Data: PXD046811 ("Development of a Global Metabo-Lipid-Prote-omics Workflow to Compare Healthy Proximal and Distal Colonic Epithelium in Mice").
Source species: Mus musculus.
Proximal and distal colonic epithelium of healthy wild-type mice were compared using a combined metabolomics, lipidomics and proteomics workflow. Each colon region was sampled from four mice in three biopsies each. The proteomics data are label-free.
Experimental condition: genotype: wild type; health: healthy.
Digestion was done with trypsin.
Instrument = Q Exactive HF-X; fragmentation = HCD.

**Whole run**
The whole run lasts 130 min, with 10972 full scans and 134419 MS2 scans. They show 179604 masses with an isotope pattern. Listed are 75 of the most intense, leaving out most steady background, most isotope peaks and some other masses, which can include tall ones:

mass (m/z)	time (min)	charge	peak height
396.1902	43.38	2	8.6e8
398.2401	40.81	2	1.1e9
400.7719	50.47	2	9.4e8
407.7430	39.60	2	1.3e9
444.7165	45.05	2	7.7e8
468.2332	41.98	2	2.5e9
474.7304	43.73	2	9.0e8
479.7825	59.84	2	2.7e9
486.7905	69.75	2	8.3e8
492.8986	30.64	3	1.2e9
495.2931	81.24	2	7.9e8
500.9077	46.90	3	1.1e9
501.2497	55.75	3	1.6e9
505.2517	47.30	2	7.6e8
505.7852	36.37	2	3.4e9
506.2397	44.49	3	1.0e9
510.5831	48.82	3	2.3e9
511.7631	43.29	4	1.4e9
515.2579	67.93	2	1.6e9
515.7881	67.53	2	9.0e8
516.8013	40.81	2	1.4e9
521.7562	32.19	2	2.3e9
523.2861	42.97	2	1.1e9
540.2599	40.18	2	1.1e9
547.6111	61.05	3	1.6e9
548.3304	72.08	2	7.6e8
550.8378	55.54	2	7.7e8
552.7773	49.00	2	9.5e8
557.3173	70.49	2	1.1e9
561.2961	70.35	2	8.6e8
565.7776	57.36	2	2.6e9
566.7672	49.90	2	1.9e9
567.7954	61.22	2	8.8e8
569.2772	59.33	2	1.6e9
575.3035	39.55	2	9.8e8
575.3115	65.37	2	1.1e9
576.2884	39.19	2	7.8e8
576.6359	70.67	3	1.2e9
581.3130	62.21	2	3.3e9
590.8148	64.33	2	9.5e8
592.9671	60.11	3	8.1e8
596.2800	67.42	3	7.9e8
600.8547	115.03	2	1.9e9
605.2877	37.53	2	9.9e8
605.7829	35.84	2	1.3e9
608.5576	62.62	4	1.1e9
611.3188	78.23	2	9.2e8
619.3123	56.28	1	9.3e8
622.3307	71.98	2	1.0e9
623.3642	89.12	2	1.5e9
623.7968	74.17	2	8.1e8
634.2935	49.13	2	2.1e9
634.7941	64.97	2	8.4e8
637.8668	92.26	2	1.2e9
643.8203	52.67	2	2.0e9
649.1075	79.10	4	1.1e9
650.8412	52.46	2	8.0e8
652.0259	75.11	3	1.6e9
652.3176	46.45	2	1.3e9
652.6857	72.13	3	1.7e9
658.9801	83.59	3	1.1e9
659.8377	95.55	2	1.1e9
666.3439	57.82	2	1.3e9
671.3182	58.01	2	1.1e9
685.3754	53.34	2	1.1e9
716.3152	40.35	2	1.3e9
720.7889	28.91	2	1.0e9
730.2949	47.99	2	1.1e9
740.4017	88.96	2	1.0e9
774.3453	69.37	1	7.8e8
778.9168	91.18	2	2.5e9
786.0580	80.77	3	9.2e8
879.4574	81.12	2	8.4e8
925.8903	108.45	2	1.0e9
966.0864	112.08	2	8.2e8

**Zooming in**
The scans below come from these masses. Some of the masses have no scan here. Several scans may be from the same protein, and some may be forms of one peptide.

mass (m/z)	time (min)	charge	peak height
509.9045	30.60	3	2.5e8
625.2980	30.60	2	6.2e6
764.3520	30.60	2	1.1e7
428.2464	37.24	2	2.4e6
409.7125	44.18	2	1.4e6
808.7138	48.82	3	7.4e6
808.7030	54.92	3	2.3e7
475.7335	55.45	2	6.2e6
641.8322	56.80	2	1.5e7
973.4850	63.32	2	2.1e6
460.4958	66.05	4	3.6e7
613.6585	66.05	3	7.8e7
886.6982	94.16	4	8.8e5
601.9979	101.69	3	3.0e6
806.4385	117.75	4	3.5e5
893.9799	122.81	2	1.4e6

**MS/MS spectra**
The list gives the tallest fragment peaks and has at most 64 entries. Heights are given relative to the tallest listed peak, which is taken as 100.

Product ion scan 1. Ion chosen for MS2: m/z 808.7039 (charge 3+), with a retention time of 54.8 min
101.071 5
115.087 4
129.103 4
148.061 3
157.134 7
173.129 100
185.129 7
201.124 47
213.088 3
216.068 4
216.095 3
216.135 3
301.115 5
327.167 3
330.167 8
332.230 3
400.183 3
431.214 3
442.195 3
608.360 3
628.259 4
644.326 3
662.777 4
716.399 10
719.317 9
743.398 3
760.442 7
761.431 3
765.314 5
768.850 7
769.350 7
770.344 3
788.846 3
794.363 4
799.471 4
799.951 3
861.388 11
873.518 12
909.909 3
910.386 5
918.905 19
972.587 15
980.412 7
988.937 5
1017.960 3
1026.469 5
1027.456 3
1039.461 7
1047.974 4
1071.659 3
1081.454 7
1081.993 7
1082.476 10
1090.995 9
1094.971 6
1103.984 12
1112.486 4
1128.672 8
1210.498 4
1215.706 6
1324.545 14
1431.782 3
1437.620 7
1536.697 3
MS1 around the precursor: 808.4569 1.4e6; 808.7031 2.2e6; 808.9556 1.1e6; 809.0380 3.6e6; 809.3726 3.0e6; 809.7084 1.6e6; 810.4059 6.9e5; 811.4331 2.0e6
Leading candidate: TVETR[Deamidated]DGQVINETSQHHDDLE (confidence 90%)
Source protein: Vimentin (Vim, P20152)
Assigned peaks: 101.071 imm. Q; 148.061 y1+; 173.129 a2+; 201.124 b2+; 301.115 DGQ internal; 330.167 b3+; 400.183 DGQV internal; 431.214 b4+; 628.259 y5+; 662.777 y11++; 719.317 y12++; 765.314 y6+; 768.850 y13++; 769.350 y13++ M+1; 861.388 y15++; 909.909 y16-H2O++; 910.386 y16-NH3++; 918.905 y16++; 980.412 y8+; 988.937 y17-NH3++; 1039.461 y18-NH3++; 1047.974 y18++; 1081.454 y9+; 1082.476 b19++; 1103.984 y19-NH3++; 1112.486 y19++; 1210.498 y10+; 1324.545 y11+; 1437.620 y12+; 1536.697 y13+

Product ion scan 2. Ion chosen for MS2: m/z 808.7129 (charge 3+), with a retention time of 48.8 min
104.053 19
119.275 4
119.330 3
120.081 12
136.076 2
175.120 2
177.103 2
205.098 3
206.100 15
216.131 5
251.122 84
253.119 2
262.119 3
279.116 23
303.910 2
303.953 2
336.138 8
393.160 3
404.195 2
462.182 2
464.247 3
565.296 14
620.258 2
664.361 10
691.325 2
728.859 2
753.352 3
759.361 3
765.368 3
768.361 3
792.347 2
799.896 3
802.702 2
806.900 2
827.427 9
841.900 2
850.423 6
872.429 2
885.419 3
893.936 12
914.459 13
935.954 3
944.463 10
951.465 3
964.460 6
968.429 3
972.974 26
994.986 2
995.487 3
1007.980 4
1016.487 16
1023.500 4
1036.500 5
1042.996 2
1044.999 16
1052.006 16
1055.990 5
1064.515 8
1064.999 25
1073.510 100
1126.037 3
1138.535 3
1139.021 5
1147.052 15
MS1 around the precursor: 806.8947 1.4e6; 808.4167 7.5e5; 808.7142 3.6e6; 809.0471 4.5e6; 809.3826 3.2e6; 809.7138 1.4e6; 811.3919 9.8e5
Leading candidate: MFGGSGTSSRPSSNR[Deamidated]SYVTTSTR (confidence 80%); MFGGSGTSSRPSSN[Deamidated]RSYVTTSTR (confidence 5%)
Source protein: Vimentin (Vim, P20152)
Assigned peaks, taking the likeliest candidate: 104.053 imm. M; 120.081 imm. F; 136.076 imm. Y; 175.120 y1+; 177.103 FG-CO internal; 205.098 FG internal; 251.122 a2+; 262.119 FGG internal; 279.116 b2+; 336.138 b3+; 393.160 b4+; 462.182 b5-H2O+; 464.247 y4+; 565.296 y5+; 664.361 y6+; 728.859 y13++; 802.702 precursor-H2O+++; 806.900 y14++; 827.427 y7+; 850.423 y15++; 885.419 y16-NH3++; 893.936 y16++; 914.459 y8+; 935.954 y17-NH3++; 944.463 y17++; 964.460 y18-NH3++; 968.429 b10+; 972.974 y18++; 1007.980 y19-NH3++; 1016.487 y19++; 1044.999 y20++; 1064.515 y21-H2O++; 1064.999 y21-NH3++; 1073.510 y21++; 1138.535 y22-NH3++; 1147.052 y22++

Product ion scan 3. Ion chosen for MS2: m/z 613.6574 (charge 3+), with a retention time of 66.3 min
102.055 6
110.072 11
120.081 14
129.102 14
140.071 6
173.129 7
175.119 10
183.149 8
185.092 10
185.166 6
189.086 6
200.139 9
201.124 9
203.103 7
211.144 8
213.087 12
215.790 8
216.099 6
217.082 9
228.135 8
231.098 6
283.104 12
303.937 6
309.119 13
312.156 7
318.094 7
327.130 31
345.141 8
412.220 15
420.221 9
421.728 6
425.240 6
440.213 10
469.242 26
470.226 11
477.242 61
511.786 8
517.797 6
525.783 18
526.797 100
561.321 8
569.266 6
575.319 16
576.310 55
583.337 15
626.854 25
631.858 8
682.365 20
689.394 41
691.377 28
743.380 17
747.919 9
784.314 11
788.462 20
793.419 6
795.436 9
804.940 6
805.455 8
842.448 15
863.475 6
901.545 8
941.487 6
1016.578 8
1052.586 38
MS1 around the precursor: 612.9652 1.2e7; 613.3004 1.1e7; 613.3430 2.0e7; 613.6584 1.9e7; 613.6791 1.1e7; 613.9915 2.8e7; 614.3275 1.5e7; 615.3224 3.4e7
Leading candidate: ETNLESLPLVDTHSKR (confidence 99%)
Source protein: Vimentin (Vim, P20152)
Assigned peaks: 102.055 a1+; 110.072 imm. H; 173.129 SL-CO internal; 175.119 y1+; 183.149 LP-CO internal; 189.086 ES-CO internal; 200.139 NL-CO internal; 201.124 SL internal; 203.103 a2+; 211.144 LP internal; 213.087 b2-H2O+; 216.099 TN internal; 217.082 ES internal; 228.135 NL internal; 231.098 b2+; 327.130 b3-H2O+; 345.141 b3+; 421.728 y7++; 425.240 PLVD internal; 440.213 b4-H2O+; 517.797 y9-H2O++; 526.797 y9++; 583.337 y10++; 626.854 y11++; 682.365 y12-H2O++; 691.377 y12++; 743.380 y6+; 747.919 y13++; 804.940 y14++; 842.448 y7+; 1052.586 y9+
Another precursor seems to contribute: LDKSQIHDIVLVGGSTR (3+), giving 420.221 y4+; 477.242 y5+; 576.310 y6+; 689.394 y7+; 788.462 y8+; 901.545 y9+; 1016.578 y10+

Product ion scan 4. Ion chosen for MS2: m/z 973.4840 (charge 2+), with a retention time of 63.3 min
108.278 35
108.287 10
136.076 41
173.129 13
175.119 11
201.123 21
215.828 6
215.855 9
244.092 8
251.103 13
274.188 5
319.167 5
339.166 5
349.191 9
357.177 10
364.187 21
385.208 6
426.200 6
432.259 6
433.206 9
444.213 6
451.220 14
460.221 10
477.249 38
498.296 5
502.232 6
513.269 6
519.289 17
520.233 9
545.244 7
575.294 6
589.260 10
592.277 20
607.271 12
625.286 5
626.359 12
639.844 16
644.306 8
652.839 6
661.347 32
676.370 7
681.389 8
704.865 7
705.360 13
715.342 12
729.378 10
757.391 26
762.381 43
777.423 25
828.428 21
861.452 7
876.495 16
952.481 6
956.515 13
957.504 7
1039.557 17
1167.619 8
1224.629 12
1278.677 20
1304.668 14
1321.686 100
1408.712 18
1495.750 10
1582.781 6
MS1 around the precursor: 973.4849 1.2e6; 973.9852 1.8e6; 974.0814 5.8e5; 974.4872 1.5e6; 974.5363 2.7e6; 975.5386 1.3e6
Leading candidate: SLYSSSPGGAYVTR[Deamidated]SSAVR (confidence 90%)
Source protein: Vimentin (Vim, P20152)
Assigned peaks: 136.076 imm. Y; 173.129 a2+; 175.119 y1+; 201.123 b2+; 251.103 YS internal; 274.188 y2+; 364.187 b3+; 432.259 y4+; 433.206 b4-H2O+; 451.220 b4+; 519.289 y5+; 607.271 b6-H2O+; 625.286 b6+; 652.839 y13-NH3++; 661.347 y13++; 676.370 y6+; 704.865 y14++; 777.423 y7+; 876.495 y8+; 1039.557 y9+; 1167.619 y11+; 1224.629 y12+; 1304.668 y13-NH3+; 1321.686 y13+; 1408.712 y14+; 1495.750 y15+; 1582.781 y16+

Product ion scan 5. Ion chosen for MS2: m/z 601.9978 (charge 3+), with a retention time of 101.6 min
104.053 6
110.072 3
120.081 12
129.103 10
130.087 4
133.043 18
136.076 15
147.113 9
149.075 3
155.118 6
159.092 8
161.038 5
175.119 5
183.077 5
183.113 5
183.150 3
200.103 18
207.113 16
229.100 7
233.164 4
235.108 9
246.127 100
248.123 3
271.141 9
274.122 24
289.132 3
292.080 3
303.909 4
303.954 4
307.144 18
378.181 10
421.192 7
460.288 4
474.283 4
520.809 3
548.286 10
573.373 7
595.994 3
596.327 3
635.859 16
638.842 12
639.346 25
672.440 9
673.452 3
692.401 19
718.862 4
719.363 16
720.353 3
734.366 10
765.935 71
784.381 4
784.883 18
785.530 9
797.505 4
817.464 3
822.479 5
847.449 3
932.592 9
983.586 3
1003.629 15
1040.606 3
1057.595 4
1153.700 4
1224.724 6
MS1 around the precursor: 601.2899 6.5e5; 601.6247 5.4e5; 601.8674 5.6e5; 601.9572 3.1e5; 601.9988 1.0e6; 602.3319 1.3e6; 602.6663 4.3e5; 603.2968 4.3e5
Leading candidate: C[Carbamidomethyl]IFLGRPIIWGLAC[Carbamidomethyl]K (confidence 99%)
Source protein: 2-Hydroxyacid oxidase 2 (Hao2, Q9NYQ2)
Assigned peaks: 120.081 imm. F; 129.103 y1-H2O+; 130.087 y1-NH3+; 133.043 a1+; 147.113 y1+; 159.092 imm. W; 246.127 a2+; 274.122 b2+; 289.132 y2-H2O+; 307.144 y2+; 378.181 y3+; 421.192 b3+; 474.283 FLGR internal; 548.286 y5+; 595.994 precursor-H2O+++; 596.327 precursor-NH3+++; 635.859 y11++; 692.401 y12++; 734.366 y6+; 765.935 y13++; 822.479 y14++; 847.449 y7+; 1057.595 y9+
Another precursor seems to contribute: AQAFLVLTALR (2+), giving 175.119 y1+; 200.103 b2+; 271.141 b3+; 460.288 y4+; 573.373 y5+; 672.440 y6+; 785.530 y7+; 932.592 y8+; 1003.629 y9+

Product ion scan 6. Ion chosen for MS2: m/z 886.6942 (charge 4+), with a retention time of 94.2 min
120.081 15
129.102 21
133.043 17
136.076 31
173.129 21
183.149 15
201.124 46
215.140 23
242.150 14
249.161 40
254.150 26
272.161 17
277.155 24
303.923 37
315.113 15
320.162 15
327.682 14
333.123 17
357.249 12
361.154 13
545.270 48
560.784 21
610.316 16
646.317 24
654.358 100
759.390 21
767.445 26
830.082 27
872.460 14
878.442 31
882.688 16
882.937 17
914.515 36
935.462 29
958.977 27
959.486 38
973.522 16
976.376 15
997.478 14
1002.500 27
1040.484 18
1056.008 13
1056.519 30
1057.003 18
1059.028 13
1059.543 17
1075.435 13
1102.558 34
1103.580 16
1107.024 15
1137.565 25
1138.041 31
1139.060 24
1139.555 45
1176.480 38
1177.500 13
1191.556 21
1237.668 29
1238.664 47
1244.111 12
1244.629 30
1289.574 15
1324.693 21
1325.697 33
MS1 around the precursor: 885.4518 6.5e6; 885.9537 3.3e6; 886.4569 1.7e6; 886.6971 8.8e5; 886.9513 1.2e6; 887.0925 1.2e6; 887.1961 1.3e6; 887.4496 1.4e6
Leading candidate: TTIQGQEINAPIC[Carbamidomethyl]ISPTAFHSIAWADGEKSTAK picked at isotope +1 (confidence 35%); TTIQGQEIN[Deamidated]APIC[Carbamidomethyl]ISPTAFHSIAWADGEKSTAK (confidence 10%); TTIQGQ[Deamidated]EINAPIC[Carbamidomethyl]ISPTAFHSIAWADGEKSTAK (confidence 5%); TTIQ[Deamidated]GQEINAPIC[Carbamidomethyl]ISPTAFHSIAWADGEKSTAK (confidence 5%)
Source protein: 2-Hydroxyacid oxidase 2 (Hao2, Q9NYQ2), if the peptide is right
Assigned peaks, taking the likeliest candidate: 120.081 imm. F; 129.102 y1-H2O+; 133.043 imm. C(cam); 201.124 y2-NH3+; 958.977 y18++; 959.486 y18++ M+1; 1002.500 y19++; 1056.519 b10+; 1059.028 y20++; 1139.060 y21++; 1139.555 y21++ M+1; 1244.111 y23++

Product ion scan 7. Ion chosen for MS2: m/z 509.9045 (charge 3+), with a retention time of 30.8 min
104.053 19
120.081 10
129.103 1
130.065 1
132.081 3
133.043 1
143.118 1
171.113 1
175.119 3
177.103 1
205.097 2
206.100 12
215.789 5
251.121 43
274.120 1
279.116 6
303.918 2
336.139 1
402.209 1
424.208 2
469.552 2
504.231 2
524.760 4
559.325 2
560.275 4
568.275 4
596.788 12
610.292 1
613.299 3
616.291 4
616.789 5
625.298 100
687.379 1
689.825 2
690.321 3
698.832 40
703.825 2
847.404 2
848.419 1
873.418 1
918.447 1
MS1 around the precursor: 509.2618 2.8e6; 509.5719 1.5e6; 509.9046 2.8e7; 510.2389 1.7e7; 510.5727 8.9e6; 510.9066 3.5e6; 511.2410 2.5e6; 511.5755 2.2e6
Leading candidate: MFGGSGTSSRPSSNR (confidence 99%)
Source protein: Vimentin (Vim, P20152)
Assigned peaks: 104.053 imm. M; 120.081 imm. F; 175.119 y1+; 177.103 FG-CO internal; 205.097 FG internal; 251.121 a2+; 279.116 b2+; 336.139 b3+; 402.209 y7++; 504.231 precursor-NH3+++; 524.760 y10++; 560.275 y5+; 568.275 y11++; 596.788 y12++; 616.291 y13-H2O++; 616.789 y13-NH3++; 625.298 y13++; 689.825 y14-H2O++; 690.321 y14-NH3++; 698.832 y14++; 873.418 y8-NH3+

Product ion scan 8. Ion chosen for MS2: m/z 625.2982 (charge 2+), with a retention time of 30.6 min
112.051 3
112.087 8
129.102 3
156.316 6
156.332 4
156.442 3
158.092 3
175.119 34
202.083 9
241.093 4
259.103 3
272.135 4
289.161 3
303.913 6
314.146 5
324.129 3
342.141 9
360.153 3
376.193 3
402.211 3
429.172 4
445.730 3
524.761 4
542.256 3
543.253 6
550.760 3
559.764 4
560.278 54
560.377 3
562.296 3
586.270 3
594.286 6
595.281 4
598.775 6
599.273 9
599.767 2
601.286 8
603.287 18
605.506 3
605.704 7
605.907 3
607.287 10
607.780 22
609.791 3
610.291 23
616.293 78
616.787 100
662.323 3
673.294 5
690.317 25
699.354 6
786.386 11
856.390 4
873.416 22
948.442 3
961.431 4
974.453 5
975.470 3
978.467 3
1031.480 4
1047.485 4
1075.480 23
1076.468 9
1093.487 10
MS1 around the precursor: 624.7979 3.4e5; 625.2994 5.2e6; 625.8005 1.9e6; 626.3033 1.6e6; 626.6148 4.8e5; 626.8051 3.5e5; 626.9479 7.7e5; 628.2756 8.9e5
Relative to scan 7, the neutral mass is about 278.11 Da lighter. The two peak together, so the shorter may have broken off the longer in the ion source. The peaks in common include that scan's y1+, y5+, y7++ and y10++.
Leading candidate: GGSGTSSRPSSNR (confidence 99%)
Source protein: Vimentin (Vim, P20152)
Assigned peaks: 112.087 imm. R-NH3; 158.092 y1-NH3+; 175.119 y1+; 202.083 b3+; 241.093 b4-H2O+; 259.103 b4+; 272.135 y2-NH3+; 289.161 y2+; 342.141 b5-H2O+; 360.153 b5+; 376.193 y3+; 402.211 y7++; 429.172 b6-H2O+; 445.730 y8++; 524.761 y10++; 543.253 y5-NH3+; 559.764 y11-NH3++; 560.278 y5+; 616.293 precursor-H2O++; 616.787 precursor-NH3++; 662.323 a8+; 673.294 b8-NH3+; 690.317 b8+; 699.354 y6-NH3+; 786.386 y7-NH3+; 856.390 b10-H2O+; 873.416 y8-NH3+; 961.431 b11+; 974.453 y9-NH3+; 1031.480 y10-NH3+; 1047.485 a12+; 1075.480 b12+

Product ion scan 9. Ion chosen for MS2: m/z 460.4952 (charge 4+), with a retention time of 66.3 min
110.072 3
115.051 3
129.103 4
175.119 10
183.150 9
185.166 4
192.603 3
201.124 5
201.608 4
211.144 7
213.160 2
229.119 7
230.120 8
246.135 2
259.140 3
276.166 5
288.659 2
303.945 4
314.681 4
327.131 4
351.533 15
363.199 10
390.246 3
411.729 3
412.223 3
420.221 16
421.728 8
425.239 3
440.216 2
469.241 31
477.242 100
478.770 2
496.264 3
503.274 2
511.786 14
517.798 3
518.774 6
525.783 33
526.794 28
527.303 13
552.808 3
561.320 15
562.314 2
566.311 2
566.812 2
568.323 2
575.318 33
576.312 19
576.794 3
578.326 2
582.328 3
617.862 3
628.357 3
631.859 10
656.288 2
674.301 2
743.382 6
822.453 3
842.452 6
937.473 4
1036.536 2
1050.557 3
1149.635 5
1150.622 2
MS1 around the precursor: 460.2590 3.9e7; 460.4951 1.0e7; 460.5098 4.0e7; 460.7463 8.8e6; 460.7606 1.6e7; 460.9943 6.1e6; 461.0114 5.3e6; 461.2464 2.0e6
Same neutral mass as scan 3, at another charge and at about the same time. Shared peaks include scan 3's y1+, y6+, y7+, y7++ and y9++.
Leading candidate: ETNLESLPLVDTHSKR (confidence 99%)
Source protein: Vimentin (Vim, P20152)
Assigned peaks: 110.072 imm. H; 175.119 y1+; 314.681 y5++; 327.131 b3-H2O+; 351.533 y9+++; 390.246 y3+; 421.728 y7++; 425.239 PLVD internal; 440.216 b4-H2O+; 517.798 y9-H2O++; 526.794 y9++; 527.303 y4+; 628.357 y5+; 656.288 b6-H2O+; 674.301 b6+; 743.382 y6+; 842.452 y7+
Another precursor seems to contribute: LDKSQIHDIVLVGGSTR (4+), giving 229.119 b2+; 276.166 y2+; 363.199 y3+; 420.221 y4+; 477.242 y5+; 576.312 y6+; 822.453 b7+; 937.473 b8+; 1050.557 b9+; 1149.635 b10+

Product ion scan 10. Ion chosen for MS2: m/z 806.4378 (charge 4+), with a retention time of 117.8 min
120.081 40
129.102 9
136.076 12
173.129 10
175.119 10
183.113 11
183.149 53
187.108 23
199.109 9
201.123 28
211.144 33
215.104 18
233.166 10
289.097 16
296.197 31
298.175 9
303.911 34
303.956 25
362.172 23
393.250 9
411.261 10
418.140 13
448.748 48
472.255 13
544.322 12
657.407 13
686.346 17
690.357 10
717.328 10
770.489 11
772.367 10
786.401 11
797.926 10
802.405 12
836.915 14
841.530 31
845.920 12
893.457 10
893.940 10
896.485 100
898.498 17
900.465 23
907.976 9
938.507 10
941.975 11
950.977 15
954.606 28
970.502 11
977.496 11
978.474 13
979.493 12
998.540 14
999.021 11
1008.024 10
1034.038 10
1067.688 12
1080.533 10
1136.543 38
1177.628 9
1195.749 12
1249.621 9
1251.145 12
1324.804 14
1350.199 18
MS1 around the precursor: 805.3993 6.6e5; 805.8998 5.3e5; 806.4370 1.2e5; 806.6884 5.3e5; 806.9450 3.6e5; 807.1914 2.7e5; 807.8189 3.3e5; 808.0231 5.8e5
Leading candidate: ISLPLPTFSSLNLRETN[Deamidated]LESLPLVDTHSK (confidence 45%); ISLPLPTFSSLN[Deamidated]LRETNLESLPLVDTHSK (confidence 35%)
Source protein: Vimentin (Vim, P20152)
Assigned peaks, taking the likeliest candidate: 120.081 imm. F; 129.102 y1-H2O+; 173.129 a2+; 183.113 b2-H2O+; 201.123 b2+; 296.197 b3-H2O+; 298.175 SLP internal; 393.250 b4-H2O+; 411.261 b4+; 448.748 y8++; 472.255 y4+; 686.346 y6+; 896.485 y8+; 900.465 y24+++; 970.502 y26+++; 1034.038 y18++; 1177.628 y21++; 1251.145 y22++; 1350.199 y24++

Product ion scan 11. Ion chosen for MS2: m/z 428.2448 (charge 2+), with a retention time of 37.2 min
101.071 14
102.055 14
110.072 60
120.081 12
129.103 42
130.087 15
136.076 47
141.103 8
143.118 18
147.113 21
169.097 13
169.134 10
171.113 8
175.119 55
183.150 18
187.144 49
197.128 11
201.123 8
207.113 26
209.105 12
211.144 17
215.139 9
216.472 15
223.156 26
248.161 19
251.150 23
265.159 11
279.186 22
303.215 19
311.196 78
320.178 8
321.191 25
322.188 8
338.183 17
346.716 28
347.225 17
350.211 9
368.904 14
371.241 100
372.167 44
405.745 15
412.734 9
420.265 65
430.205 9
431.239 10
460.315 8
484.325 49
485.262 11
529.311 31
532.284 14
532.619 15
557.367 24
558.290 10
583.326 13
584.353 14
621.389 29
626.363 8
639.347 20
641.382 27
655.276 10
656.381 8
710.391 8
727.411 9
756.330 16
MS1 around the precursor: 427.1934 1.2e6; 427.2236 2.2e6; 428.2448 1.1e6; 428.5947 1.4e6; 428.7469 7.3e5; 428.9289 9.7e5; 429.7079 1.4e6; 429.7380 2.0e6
Leading candidate: YAHIPVR (confidence 98%)
Source protein: Beta-1,4 N-acetylgalactosaminyltransferase 1 (B4galnt1, Q09200)
Assigned peaks: 110.072 imm. H; 136.076 imm. Y; 175.119 y1+; 207.113 a2+; 311.196 y5++; 322.188 AHI internal; 346.716 y6++; 371.241 y3+; 372.167 b3+; 484.325 y4+; 621.389 y5+

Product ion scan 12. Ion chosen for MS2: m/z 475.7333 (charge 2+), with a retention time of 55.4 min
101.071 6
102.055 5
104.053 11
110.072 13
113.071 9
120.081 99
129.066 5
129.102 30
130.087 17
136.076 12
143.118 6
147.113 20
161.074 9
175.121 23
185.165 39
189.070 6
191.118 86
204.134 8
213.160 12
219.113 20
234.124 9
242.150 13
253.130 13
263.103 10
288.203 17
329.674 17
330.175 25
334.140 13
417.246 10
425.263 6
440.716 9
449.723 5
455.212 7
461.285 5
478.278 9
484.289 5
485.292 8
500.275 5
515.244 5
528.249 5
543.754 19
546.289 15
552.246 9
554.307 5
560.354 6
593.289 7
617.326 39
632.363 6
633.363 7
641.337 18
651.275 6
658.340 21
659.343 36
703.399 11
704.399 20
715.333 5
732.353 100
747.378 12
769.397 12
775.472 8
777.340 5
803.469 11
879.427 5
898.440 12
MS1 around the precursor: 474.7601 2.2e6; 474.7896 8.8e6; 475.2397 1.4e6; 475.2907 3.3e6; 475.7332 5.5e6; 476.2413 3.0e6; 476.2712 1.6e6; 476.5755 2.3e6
Leading candidate: AFDAEELR (confidence 99%)
Source protein: Beta-1,4 N-acetylgalactosaminyltransferase 1 (B4galnt1, Q09200)
Assigned peaks: 102.055 imm. E; 120.081 imm. F; 175.121 y1+; 191.118 a2+; 219.113 b2+; 263.103 FD internal; 288.203 y2+; 334.140 b3+; 417.246 y3+; 546.289 y4+; 617.326 y5+; 715.333 y6-NH3+; 732.353 y6+; 879.427 y7+

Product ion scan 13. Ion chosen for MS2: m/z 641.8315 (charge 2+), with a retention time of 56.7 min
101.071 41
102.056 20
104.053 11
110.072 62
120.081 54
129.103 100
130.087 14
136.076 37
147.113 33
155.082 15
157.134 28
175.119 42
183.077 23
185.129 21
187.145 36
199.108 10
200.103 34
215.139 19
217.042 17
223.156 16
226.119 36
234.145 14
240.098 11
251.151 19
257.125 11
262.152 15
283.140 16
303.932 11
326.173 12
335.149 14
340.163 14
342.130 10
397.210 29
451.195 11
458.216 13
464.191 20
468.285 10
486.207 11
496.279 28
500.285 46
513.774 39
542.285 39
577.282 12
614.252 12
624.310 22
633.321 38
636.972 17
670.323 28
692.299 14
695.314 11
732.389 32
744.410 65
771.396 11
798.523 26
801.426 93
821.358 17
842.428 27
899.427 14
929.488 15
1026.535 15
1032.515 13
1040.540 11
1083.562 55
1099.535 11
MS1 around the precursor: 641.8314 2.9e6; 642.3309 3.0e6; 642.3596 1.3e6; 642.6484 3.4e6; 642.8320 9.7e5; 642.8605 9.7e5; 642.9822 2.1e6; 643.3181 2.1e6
Leading candidate: AQGPQGPFPVER (confidence 99%)
Source protein: Apoptosis facilitator Bcl-2-like protein 14 (Bcl2l14, Q9CPT0)
Assigned peaks: 101.071 imm. Q; 102.056 imm. E; 120.081 imm. F; 175.119 y1+; 183.077 b2-NH3+; 200.103 b2+; 240.098 b3-NH3+; 257.125 b3+; 283.140 QGP internal; 326.173 PVE internal; 340.163 GPQG internal; 500.285 y4+; 513.774 y9++; 542.285 y10++; 633.321 precursor-NH3++; 744.410 y6+; 801.426 y7+; 929.488 y8+; 1026.535 y9+; 1083.562 y10+

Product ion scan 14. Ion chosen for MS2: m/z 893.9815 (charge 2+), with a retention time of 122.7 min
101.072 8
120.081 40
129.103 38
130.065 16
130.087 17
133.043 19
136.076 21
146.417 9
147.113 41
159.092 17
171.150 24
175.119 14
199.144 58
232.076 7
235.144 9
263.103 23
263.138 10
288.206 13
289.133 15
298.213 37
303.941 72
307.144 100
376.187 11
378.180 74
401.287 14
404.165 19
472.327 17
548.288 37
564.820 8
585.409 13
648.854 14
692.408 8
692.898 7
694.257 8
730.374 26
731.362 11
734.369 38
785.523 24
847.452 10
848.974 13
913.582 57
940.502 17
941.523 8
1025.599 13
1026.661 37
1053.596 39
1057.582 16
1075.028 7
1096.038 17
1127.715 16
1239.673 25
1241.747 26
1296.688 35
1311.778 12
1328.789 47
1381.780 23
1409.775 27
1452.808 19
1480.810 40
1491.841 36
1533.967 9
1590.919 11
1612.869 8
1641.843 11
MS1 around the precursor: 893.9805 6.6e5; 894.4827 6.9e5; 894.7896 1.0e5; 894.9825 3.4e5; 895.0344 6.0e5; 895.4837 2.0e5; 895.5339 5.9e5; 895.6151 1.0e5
Against scan 5, the neutral mass is about 17.02 Da lighter. Recurring here: scan 5's y1+, y2+, y3+, y5+, y6+, y7+, y9+ and y12++. Moved by the same mass: scan 5's b3+ to 404.165.
Leading candidate: C[Pyro-carbamidomethyl]IFLGRPIIWGLAC[Carbamidomethyl]K (confidence 70%)
Source protein: 2-Hydroxyacid oxidase 2 (Hao2, Q9NYQ2), if the peptide is right
Assigned peaks: 120.081 imm. F; 129.103 y1-H2O+; 130.087 y1-NH3+; 133.043 imm. C(cam); 147.113 y1+; 159.092 imm. W; 232.076 AC[Carbamidomethyl] internal; 289.133 y2-H2O+; 307.144 y2+; 378.180 y3+; 404.165 b3+; 548.288 y5+; 648.854 b11++; 692.408 y12++; 730.374 b6+; 734.369 y6+; 847.452 y7+; 940.502 b8+; 1025.599 a9+; 1053.596 b9+; 1057.582 y9+; 1239.673 b10+; 1296.688 b11+; 1381.780 a12+; 1409.775 b12+; 1480.810 b13+

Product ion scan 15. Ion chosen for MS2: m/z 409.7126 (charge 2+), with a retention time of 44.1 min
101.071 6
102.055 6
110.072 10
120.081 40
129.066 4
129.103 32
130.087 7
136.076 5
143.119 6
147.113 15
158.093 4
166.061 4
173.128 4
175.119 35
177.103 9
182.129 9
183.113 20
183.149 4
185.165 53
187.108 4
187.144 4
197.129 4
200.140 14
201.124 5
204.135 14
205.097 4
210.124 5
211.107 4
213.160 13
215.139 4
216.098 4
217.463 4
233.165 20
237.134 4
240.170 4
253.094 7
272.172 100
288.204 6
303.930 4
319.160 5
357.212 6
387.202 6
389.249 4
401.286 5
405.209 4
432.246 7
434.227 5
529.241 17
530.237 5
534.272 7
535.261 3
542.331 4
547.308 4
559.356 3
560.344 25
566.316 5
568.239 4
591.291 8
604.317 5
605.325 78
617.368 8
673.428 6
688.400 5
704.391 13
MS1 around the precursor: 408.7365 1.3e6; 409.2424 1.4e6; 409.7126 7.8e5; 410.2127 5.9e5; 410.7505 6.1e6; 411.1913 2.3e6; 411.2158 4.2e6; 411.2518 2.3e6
Leading candidate: QVGFDPR (confidence 99%)
Source protein: Beta-1,4 N-acetylgalactosaminyltransferase 1 (B4galnt1, Q09200)
Assigned peaks: 101.071 a1+; 120.081 imm. F; 158.093 y1-NH3+; 175.119 y1+; 200.140 a2+; 210.124 b2-H2O+; 211.107 b2-NH3+; 272.172 y2+; 387.202 y3+; 529.241 b5-H2O+; 534.272 y4+; 591.291 y5+

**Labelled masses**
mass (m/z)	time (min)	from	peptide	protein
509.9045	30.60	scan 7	MFGGSGTSSRPSSNR	Vim
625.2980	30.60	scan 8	GGSGTSSRPSSNR	Vim
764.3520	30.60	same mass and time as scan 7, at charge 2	MFGGSGTSSRPSSNR	Vim
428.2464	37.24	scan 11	YAHIPVR	B4galnt1
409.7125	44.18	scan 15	QVGFDPR	B4galnt1
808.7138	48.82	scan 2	MFGGSGTSSRPSSNR[Deamidated]SYVTTSTR (site uncertain)	Vim
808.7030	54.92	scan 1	TVETR[Deamidated]DGQVINETSQHHDDLE	Vim
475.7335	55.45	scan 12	AFDAEELR	B4galnt1
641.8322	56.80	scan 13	AQGPQGPFPVER	Bcl2l14
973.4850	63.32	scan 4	SLYSSSPGGAYVTR[Deamidated]SSAVR	Vim
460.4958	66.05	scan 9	ETNLESLPLVDTHSKR	Vim
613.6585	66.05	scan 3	ETNLESLPLVDTHSKR	Vim
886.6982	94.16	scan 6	TTIQGQEINAPIC[Carbamidomethyl]ISPTAFHSIAWADGEKSTAK picked at isotope +1 (only a guess)	Hao2, if the peptide is right
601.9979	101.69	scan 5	C[Carbamidomethyl]IFLGRPIIWGLAC[Carbamidomethyl]K	Hao2
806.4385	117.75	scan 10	ISLPLPTFSSLNLRETN[Deamidated]LESLPLVDTHSK (site uncertain)	Vim
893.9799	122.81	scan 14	C[Pyro-carbamidomethyl]IFLGRPIIWGLAC[Carbamidomethyl]K (uncertain)	Hao2, if the peptide is right

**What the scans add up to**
- Scans 1, 2, 3, 4, 7, 8, 9 and 10: 7 peptides of Vimentin (Vim, P20152). These scans cover residues 14-36, 51-69, 411-440 and 446-466 of its 466 residues.
- Scans 11, 12 and 15: 3 peptides of Beta-1,4 N-acetylgalactosaminyltransferase 1 (B4galnt1, Q09200). These scans cover residues 60-66, 105-112 and 448-454 of its 533 residues.